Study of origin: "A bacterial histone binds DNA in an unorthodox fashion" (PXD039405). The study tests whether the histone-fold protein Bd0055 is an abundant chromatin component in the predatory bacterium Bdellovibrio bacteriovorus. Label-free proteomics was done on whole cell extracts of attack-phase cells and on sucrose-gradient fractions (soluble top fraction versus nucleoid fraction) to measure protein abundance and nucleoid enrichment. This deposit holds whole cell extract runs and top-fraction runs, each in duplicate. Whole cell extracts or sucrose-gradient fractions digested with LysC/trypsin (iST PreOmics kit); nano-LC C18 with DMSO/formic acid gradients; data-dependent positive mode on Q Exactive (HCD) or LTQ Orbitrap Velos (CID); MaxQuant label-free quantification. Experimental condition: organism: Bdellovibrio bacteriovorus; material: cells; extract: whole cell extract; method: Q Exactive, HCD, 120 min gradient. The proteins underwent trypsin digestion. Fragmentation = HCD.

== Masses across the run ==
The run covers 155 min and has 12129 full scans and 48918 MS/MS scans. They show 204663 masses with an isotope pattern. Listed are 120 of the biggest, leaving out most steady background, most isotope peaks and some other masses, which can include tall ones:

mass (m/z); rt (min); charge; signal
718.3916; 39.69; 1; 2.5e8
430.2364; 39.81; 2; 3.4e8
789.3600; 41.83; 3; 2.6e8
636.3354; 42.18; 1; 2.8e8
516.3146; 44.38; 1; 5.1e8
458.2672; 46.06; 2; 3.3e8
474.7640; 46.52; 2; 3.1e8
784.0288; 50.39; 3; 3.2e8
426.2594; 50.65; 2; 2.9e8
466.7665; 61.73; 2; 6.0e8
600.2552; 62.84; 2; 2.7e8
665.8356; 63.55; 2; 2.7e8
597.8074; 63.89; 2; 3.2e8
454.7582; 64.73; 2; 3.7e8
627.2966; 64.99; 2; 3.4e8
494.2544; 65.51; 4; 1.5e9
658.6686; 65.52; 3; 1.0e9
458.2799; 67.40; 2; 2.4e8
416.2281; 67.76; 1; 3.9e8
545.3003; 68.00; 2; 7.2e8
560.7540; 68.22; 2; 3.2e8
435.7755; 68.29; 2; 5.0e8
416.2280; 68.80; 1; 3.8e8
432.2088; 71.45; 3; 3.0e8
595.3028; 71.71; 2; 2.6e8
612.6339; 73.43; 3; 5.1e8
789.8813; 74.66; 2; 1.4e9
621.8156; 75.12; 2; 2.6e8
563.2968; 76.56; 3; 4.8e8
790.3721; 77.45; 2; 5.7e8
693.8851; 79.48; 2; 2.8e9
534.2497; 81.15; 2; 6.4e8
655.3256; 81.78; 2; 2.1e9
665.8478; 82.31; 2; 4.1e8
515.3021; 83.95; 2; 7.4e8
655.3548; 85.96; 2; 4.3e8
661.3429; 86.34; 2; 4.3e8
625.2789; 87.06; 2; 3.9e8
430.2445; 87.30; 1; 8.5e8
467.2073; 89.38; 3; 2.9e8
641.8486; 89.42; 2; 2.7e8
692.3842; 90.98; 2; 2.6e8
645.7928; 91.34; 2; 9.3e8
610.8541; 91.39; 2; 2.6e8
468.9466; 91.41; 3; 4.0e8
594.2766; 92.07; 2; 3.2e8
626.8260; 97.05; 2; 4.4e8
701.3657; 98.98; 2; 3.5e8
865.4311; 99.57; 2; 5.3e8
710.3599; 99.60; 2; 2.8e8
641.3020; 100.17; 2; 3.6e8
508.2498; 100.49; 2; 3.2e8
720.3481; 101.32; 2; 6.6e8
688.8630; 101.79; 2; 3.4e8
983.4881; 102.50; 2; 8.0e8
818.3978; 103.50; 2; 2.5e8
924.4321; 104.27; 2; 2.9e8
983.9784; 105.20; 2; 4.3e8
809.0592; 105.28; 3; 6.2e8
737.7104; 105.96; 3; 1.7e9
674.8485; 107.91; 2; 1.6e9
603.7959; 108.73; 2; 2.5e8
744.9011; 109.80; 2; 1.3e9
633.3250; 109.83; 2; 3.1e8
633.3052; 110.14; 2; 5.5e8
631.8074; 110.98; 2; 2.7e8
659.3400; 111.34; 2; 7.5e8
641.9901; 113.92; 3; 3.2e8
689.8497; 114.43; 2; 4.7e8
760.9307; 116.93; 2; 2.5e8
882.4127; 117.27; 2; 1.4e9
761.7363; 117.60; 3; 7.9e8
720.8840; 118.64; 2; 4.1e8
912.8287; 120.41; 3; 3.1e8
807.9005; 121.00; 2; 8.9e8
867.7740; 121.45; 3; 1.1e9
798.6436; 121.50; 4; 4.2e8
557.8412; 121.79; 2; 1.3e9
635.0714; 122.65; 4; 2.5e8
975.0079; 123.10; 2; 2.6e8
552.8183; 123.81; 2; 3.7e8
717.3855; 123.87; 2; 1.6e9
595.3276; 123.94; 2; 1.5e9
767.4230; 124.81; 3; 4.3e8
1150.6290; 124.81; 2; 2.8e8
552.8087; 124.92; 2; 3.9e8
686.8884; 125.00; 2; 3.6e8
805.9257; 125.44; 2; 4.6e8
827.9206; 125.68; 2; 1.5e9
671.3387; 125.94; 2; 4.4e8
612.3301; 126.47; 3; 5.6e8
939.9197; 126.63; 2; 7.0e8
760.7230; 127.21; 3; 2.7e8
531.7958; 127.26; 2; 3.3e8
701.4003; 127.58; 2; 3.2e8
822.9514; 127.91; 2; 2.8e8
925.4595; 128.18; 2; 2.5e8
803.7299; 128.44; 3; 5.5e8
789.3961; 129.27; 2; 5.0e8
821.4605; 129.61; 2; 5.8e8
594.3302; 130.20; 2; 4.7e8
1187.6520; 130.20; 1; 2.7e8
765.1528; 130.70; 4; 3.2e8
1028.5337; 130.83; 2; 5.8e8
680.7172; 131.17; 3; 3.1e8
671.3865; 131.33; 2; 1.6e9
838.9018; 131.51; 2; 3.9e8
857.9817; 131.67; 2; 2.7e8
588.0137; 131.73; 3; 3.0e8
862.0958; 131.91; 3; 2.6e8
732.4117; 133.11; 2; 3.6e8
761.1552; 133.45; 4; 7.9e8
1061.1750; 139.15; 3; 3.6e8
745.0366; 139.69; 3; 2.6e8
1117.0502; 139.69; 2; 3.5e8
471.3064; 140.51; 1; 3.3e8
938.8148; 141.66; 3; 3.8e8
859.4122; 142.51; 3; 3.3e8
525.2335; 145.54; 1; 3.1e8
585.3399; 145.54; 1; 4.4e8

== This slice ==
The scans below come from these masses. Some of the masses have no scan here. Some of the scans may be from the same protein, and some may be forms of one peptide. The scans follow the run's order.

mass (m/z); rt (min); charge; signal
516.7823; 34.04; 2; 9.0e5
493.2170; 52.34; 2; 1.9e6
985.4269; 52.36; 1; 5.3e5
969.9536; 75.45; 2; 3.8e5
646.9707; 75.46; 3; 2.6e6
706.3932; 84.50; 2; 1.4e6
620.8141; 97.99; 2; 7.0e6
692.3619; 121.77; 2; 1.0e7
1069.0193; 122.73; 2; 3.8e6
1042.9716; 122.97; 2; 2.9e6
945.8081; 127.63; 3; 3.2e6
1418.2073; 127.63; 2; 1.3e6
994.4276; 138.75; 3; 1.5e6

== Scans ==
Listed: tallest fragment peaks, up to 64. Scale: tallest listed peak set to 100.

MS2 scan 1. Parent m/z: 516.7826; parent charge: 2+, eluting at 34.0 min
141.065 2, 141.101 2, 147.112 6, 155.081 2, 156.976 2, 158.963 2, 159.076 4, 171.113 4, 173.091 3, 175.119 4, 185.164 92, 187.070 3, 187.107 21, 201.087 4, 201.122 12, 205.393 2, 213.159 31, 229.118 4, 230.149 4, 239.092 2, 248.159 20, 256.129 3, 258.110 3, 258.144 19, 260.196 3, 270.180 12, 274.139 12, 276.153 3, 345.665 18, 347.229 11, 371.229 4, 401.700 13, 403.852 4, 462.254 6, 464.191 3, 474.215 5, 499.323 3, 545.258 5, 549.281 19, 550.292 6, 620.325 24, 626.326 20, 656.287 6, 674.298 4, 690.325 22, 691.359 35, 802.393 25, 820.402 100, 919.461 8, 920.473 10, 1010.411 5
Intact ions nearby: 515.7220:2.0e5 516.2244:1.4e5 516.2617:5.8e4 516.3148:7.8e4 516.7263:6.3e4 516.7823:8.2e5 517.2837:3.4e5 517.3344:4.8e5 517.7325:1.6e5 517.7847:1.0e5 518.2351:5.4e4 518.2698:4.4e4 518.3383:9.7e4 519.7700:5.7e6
What it could be:
1) LVEAASK[+58.0055]EK (confidence 0.75)
2) something else (confidence 0.25)
Fragment matches: y7 = 820.40 | a2 = 185.16 | y6 = 691.36 | b2 = 213.16 | y7-H2O = 802.39 | y5 = 620.33 | y2-H2O = 258.14 | y4 = 549.28 | y7-H2O(2+) = 401.70 | internal-SK[+58.0055] = 274.14 | internal-VE-CO = 201.12 | y8 = 919.46 | y1 = 147.11 | y3 = 462.25 | internal-ASK[+58.0055]E = 474.22 | internal-EA = 201.09 | internal-VE = 229.12 | internal-AS = 159.08 | internal-EA-CO = 173.09 | y2 = 276.15 | internal-SK[+58.0055]-H2O = 256.13 | internal-AS-H2O = 141.07

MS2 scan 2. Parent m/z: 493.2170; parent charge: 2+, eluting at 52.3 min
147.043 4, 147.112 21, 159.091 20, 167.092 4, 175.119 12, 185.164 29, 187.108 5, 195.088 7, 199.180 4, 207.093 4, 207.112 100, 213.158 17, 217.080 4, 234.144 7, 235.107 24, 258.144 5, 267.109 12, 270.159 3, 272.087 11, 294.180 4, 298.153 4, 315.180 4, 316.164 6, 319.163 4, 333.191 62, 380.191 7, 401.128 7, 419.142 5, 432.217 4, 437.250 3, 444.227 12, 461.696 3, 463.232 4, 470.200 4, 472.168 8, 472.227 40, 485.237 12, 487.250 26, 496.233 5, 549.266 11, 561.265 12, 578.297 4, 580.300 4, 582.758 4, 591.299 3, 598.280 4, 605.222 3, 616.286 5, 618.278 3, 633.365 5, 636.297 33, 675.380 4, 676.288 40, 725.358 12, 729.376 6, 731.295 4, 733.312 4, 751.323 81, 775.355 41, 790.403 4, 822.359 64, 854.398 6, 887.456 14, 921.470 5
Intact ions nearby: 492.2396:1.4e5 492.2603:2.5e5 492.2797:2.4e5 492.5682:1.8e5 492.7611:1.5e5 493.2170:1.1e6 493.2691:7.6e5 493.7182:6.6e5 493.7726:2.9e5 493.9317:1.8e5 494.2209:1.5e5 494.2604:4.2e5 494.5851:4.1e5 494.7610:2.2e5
What it could be:
1) YADSSEWK (confidence 0.99)
Fragment matches: a2 = 207.11 | y6 = 751.32 | y7 = 822.36 | y2 = 333.19 | y5 = 636.30 | b2 = 235.11 | y1 = 147.11 | imm. W = 159.09 | y3-H2O = 444.23 | y4 = 549.27 | y2-NH3 = 316.16 | internal-DSSE = 419.14 | y2-H2O = 315.18 | y6-H2O = 733.31 | internal-SE = 217.08

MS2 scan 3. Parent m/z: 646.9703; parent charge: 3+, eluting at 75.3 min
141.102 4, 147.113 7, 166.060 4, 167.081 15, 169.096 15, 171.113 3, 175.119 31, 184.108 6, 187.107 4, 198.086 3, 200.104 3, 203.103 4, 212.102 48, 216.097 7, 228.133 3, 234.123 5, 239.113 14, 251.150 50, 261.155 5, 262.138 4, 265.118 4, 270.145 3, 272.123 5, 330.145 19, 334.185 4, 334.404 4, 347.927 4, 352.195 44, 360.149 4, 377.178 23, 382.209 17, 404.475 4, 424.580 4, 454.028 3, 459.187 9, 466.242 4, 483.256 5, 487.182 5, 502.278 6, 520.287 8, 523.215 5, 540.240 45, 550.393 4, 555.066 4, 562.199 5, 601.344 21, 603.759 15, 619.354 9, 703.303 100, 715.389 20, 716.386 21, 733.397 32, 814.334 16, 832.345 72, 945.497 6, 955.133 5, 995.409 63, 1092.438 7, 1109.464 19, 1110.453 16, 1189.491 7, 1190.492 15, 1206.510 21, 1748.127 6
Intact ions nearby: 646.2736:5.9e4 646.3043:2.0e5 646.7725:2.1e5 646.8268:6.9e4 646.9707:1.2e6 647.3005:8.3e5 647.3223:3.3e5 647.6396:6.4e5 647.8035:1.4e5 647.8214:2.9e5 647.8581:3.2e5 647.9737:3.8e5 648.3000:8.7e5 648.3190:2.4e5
What it could be:
1) IHTPAVNPNYEYYSDR (confidence 0.99)
Fragment matches: y5 = 703.30 | y6 = 832.35 | y7 = 995.41 | b2 = 251.15 | internal-NP = 212.10 | y4 = 540.24 | b3 = 352.20 | b7 = 733.40 | y1 = 175.12 | y3 = 377.18 | y9 = 1206.51 | b6-H2O = 601.34 | b7-H2O = 715.39 | internal-PAVN = 382.21 | y6-H2O = 814.33 | y9(2+) = 603.76 | internal-PA = 169.10 | internal-HT = 239.11 | b6 = 619.35 | b5 = 520.29 | b5-H2O = 502.28 | internal-NP-CO = 184.11 | y4-NH3 = 523.22 | y3-NH3 = 360.15 | internal-PA-CO = 141.10 | b3-H2O = 334.19 | internal-TPA = 270.15 | internal-AV = 171.11

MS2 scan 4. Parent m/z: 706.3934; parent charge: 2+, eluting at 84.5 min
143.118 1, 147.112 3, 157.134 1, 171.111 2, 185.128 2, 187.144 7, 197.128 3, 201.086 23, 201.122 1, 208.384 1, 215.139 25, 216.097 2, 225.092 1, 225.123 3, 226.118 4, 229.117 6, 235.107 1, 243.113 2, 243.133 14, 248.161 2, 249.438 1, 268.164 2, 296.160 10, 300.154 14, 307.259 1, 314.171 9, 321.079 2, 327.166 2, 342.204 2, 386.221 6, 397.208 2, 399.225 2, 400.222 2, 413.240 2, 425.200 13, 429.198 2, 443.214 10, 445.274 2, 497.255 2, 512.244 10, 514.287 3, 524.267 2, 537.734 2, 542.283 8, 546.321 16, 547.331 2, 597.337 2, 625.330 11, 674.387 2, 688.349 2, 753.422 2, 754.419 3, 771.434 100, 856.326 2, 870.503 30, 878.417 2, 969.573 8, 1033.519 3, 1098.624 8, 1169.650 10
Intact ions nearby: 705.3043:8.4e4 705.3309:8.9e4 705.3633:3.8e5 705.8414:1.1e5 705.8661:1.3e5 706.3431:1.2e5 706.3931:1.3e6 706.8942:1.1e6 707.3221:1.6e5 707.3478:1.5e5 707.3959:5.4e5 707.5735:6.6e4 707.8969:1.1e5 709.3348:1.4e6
What it could be:
1) ELAEVVPQTGQIK (confidence 0.99)
Fragment matches: y7 = 771.43 | y8 = 870.50 | a2 = 215.14 | internal-AE = 201.09 | y5 = 546.32 | internal-AEV = 300.15 | b2 = 243.13 | b4-H2O = 425.20 | internal-PQTGQI = 625.33 | internal-PQTGQ = 512.24 | b3-H2O = 296.16 | b4 = 443.21 | y11 = 1169.65 | b3 = 314.17 | b5 = 542.28 | y9 = 969.57 | y10 = 1098.62 | y7(2+) = 386.22 | internal-EV = 229.12 | internal-PQ = 226.12 | y7-NH3 = 754.42 | a5 = 514.29 | b2-H2O = 225.12 | internal-VP = 197.13 | y1 = 147.11 | y4 = 445.27 | b5-H2O = 524.27 | internal-PQT = 327.17 | internal-TGQI = 400.22 | y7-H2O = 753.42 | y6 = 674.39 | internal-LA = 185.13 | internal-AEVV = 399.23 | internal-LAEV = 413.24 | internal-EV-CO = 201.12 | internal-LA-CO = 157.13

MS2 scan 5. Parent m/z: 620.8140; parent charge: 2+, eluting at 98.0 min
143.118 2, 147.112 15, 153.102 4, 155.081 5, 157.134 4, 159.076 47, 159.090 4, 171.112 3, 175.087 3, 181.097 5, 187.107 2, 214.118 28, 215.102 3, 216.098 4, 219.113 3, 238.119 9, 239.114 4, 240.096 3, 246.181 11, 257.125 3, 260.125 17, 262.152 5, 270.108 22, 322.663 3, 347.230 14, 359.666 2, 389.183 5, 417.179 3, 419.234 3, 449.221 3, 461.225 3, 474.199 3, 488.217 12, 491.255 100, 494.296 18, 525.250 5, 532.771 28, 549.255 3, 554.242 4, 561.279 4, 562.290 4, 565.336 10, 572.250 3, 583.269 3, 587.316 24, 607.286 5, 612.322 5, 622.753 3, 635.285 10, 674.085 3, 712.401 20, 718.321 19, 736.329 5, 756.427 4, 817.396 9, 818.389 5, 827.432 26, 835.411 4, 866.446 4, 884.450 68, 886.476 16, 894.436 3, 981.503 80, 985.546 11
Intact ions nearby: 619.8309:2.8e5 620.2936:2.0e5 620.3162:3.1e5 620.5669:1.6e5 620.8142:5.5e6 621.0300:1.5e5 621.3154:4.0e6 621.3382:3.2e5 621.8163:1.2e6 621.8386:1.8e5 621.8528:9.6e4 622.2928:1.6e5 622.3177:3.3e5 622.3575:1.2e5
What it could be:
1) TGTPGDFAFTVK (confidence 0.99)
Fragment matches: y9(2+) = 491.26 | y9 = 981.50 | y8 = 884.45 | b2 = 159.08 | y10-H2O(2+) = 532.77 | y7 = 827.43 | internal-PGD = 270.11 | y6 = 712.40 | y4 = 494.30 | b3 = 260.13 | y1 = 147.11 | y3 = 347.23 | internal-PGDFA = 488.22 | y2 = 246.18 | y5 = 565.34 | internal-PGDFAF = 635.29 | internal-PG = 155.08 | y8-H2O = 866.45 | y11-H2O(2+) = 561.28 | internal-PGDF = 417.18 | internal-FA = 219.11

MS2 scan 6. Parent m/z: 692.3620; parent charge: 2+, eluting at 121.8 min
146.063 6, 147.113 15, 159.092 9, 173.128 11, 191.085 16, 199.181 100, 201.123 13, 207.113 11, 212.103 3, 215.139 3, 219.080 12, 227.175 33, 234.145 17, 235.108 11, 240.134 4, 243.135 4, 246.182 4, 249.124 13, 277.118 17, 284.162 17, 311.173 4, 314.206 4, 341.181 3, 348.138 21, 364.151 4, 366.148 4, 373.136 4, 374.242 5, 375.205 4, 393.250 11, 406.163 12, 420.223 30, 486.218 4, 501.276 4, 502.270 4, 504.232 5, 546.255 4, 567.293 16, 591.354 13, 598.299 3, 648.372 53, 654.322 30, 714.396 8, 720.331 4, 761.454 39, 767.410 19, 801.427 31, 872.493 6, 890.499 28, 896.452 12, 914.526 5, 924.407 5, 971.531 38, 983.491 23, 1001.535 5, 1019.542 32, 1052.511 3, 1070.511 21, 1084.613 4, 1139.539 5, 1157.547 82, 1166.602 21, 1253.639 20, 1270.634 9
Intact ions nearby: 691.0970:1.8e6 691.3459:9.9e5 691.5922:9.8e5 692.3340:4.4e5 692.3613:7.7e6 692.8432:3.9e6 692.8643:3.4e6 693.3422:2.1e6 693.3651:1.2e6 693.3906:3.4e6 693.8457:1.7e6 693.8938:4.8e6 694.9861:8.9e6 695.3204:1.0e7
What it could be:
1) LLSSSELSFWSK (confidence 0.99)
Fragment matches: a2 = 199.18 | y10 = 1157.55 | b2 = 227.18 | y3 = 420.22 | y5 = 654.32 | y8 = 983.49 | y9 = 1070.51 | y6 = 767.41 | y2 = 234.15 | y4 = 567.29 | y1 = 147.11 | internal-LS = 201.12 | y7 = 896.45 | internal-SF-CO = 207.11 | internal-LS-CO = 173.13 | internal-SF = 235.11 | y11 = 1270.63 | imm. W = 159.09 | y10-H2O = 1139.54 | y6-H2O(2+) = 375.21 | b3 = 314.21 | internal-EL = 243.14 | internal-EL-CO = 215.14 | y9-H2O = 1052.51

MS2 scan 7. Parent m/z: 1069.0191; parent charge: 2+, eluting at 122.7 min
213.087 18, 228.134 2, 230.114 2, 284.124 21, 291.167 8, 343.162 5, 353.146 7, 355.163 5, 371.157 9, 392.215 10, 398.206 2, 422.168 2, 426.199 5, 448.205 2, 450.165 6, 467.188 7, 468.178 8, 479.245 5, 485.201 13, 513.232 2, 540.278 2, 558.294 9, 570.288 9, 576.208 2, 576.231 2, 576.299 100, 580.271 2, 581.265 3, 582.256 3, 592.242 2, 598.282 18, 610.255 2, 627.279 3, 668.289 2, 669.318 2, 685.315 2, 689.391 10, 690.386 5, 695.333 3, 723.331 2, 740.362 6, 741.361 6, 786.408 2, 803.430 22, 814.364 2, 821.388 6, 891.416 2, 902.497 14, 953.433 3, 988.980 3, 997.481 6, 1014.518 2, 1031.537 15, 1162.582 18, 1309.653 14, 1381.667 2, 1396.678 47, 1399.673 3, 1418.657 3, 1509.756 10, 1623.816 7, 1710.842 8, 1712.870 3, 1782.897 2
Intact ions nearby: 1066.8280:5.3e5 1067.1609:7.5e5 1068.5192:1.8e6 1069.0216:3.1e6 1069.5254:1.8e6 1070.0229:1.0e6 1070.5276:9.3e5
What it could be:
1) AAPDASNISFMEVNLPSTGSK as its M+1 isotope (confidence 0.99)
Fragment matches: y6 = 576.30 | y13 = 1396.68 | y8 = 803.43 | internal-APD = 284.12 | internal-PDASNI = 598.28 | internal-PD = 213.09 | y11 = 1162.58 | y10 = 1031.54 | y12 = 1309.65 | y9 = 902.50 | internal-PDASN = 485.20 | y7 = 689.39 | y4 = 392.22 | y14 = 1509.76 | internal-PDAS = 371.16 | y6-H2O = 558.29 | y3 = 291.17 | y16 = 1710.84 | y15 = 1623.82 | b8 13C = 741.36 | y19(2+) = 997.48 | b8 = 740.36 | b4 = 355.16 | y5 = 479.25 | internal-EVN = 343.16 | b5 = 426.20 | b7 = 627.28 | y19-NH3(2+) = 988.98 | b6 = 513.23 | y8-NH3 = 786.41 | internal-NI = 228.13 | b7-NH3 = 610.26 | a5 = 398.21 | b8-NH3 = 723.33 | y10-NH3 = 1014.52

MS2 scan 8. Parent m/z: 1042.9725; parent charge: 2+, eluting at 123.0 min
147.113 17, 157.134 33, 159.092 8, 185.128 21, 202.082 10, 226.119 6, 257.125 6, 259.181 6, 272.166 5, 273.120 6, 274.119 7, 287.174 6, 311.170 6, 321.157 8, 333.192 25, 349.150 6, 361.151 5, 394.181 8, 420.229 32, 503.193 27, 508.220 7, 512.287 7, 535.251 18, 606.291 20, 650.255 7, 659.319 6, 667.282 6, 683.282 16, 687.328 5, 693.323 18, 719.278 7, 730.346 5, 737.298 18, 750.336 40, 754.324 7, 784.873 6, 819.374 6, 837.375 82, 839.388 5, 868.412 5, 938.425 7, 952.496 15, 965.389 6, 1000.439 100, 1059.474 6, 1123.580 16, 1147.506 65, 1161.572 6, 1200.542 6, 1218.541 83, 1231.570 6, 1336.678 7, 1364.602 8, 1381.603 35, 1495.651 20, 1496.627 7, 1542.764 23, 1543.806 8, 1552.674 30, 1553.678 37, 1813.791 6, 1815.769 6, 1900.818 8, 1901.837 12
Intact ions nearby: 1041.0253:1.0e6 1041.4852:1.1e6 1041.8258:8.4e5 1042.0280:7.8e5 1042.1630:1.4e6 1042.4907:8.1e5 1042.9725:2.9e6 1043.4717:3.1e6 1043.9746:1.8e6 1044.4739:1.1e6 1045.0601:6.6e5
What it could be:
1) AISGGFGNYAFYSGSADSWK (confidence 0.99)
Fragment matches: y9 = 1000.44 | y11 = 1218.54 | y8 = 837.38 | y10 = 1147.51 | y7 = 750.34 | y14 13C = 1553.68 | y12 = 1381.60 | a2 = 157.13 | y3 = 420.23 | y14 = 1552.67 | y2 = 333.19 | b2 = 185.13 | y5 = 606.29 | y13 = 1495.65 | y4 = 535.25 | y6 = 693.32 | y1 = 147.11 | y18 13C = 1901.84 | internal-SGG = 202.08 | imm. W = 159.09 | y18 = 1900.82 | b10 = 938.43 | internal-SW = 274.12 | y17 = 1813.79 | y8-H2O = 819.37 | y11-H2O = 1200.54 | internal-NYA = 349.15 | b4-H2O = 311.17

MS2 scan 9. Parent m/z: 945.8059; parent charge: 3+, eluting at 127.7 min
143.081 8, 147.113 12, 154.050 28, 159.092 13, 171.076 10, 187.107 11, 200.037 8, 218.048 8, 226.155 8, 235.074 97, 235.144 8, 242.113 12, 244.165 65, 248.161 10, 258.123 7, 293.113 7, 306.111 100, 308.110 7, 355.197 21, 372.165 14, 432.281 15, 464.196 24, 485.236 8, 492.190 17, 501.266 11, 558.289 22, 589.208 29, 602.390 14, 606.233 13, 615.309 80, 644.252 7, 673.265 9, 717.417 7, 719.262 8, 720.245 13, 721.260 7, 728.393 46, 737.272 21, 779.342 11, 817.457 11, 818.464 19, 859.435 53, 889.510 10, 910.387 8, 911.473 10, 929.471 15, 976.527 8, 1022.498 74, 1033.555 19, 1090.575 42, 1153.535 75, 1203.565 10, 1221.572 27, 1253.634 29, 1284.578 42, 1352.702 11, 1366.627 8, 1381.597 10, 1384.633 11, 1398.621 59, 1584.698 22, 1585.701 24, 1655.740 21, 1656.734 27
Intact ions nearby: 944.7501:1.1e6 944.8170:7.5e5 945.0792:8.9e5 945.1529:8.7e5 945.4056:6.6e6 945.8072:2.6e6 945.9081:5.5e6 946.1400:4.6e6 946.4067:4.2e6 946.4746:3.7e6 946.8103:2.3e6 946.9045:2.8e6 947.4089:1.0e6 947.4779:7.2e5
What it could be:
1) SVATGGTGGQIYEYVVYGGSATDGLALTK (confidence 0.99)
Fragment matches: y12 = 1090.58 | y13 = 1253.63 | b13 = 1221.57 | y8 = 818.46 | y11 = 1033.56 | y4 = 432.28 | b11 = 929.47 | y6 = 602.39 | y1 = 147.11 | b14 = 1384.63 | b2 = 187.11 | y14 = 1352.70 | b11-H2O = 911.47 | y2 = 248.16 | b13-H2O = 1203.57 | y9 = 889.51 | y10 = 976.53 | b14-H2O = 1366.63 | y7 = 717.42
Probably co-isolated: SM[+15.9949]AWNMMYMLGGGAEPK (2+, m/z 945.41): b2 = 235.07 | y2 = 244.17 | b3 = 306.11 | b4 = 492.19 | y5 = 501.27 | y6 = 558.29 | b5 = 606.23 | y7 = 615.31 | y8 = 728.39 | b6 = 737.27 | y9 = 859.44 | y10 = 1022.50 | y11 = 1153.54 | y12 = 1284.58 | y13 = 1398.62 | y14 = 1584.70 | y15 = 1655.74

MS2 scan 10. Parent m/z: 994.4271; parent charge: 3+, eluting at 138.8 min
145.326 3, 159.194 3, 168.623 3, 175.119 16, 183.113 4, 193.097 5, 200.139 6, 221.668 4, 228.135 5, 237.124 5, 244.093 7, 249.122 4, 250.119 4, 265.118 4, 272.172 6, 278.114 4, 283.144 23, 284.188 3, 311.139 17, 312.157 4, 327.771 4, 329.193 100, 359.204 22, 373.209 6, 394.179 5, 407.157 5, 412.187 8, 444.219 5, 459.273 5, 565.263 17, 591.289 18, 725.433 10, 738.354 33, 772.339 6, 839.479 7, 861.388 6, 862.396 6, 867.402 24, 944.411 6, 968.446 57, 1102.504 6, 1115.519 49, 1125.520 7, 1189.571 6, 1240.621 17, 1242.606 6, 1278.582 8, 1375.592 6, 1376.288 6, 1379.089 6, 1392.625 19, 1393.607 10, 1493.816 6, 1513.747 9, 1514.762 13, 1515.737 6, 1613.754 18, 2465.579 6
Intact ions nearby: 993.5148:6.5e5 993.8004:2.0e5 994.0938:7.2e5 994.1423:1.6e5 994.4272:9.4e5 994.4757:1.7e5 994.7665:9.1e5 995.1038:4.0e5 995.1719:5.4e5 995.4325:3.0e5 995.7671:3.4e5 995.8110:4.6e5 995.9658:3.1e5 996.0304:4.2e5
What it could be:
1) YFTYTNATYDQGYNYFTEFFDGPR as its M+1 isotope (confidence 0.70)
2) YFTYTNATYDQ[+0.9840]GYNYFTEFFDGPR (confidence 0.15)
3) YFTYTNATYDQGYN[+0.9840]YFTEFFDGPR (confidence 0.10)
The extra dalton could be deamidation or an isotope peak.
Fragment matches for the leading candidate: y3 = 329.19 | y8 = 968.45 | y9 = 1115.52 | y6 = 738.35 | y7 = 867.40 | a2 = 283.14 | y11 = 1392.63 | y5 = 591.29 | b2 = 311.14 | y1 = 175.12 | y10 = 1278.58 | b3 = 412.19 | internal-DQ = 244.09 | b7 13C = 862.40 | b6-H2O = 772.34 | b8-H2O = 944.41 | y11-NH3 = 1375.59 | y2 = 272.17 | b7 = 861.39 | internal-TY-CO = 237.12 | y4 = 444.22 | internal-YDQ = 407.16 | b3-H2O = 394.18 | internal-YN-CO = 250.12 | internal-YN = 278.11 | internal-TY = 265.12 | internal-FT = 249.12

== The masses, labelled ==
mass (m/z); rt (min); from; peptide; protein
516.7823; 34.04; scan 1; LVEAASK[+58.0055]EK (uncertain); rplX, if the peptide is right
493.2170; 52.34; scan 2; YADSSEWK; Ig-like domain-containing protein (Q6MQI7)
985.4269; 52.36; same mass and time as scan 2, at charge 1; YADSSEWK; Ig-like domain-containing protein (Q6MQI7)
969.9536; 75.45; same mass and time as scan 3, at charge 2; IHTPAVNPNYEYYSDR; Ig-like domain-containing protein (Q6MQI7)
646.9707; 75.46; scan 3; IHTPAVNPNYEYYSDR; Ig-like domain-containing protein (Q6MQI7)
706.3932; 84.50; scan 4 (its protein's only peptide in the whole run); ELAEVVPQTGQIK; Uncharacterized protein (Q6MGL8) (rests on one peptide)
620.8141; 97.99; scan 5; TGTPGDFAFTVK; Cytochrome c domain-containing protein (Q6MK82)
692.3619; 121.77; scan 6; LLSSSELSFWSK; Cytochrome c domain-containing protein (Q6MK82)
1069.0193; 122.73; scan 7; AAPDASNISFMEVNLPSTGSK as its M+1 isotope; Cytochrome c domain-containing protein (Q6MK82)
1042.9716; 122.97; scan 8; AISGGFGNYAFYSGSADSWK; Ig-like domain-containing protein (Q6MQI7)
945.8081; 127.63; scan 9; SVATGGTGGQIYEYVVYGGSATDGLALTK; Cytochrome c domain-containing protein (Q6MK82)
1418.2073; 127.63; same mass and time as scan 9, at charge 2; SVATGGTGGQIYEYVVYGGSATDGLALTK; Cytochrome c domain-containing protein (Q6MK82)
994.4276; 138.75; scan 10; YFTYTNATYDQGYNYFTEFFDGPR as its M+1 isotope (uncertain); Ig-like domain-containing protein (Q6MQI7)

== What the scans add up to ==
- Scans 2, 3, 8 and 10: 4 peptides of Ig-like domain-containing protein (Bd0479, Q6MQI7). These scans cover residues 169-188, 226-249 and 299-322 of its 348 residues.
- Scans 5, 6, 7 and 9: 4 peptides of Cytochrome c domain-containing protein (Bd2528, Q6MK82). These scans cover residues 74-85, 142-162 and 192-232 of its 356 residues.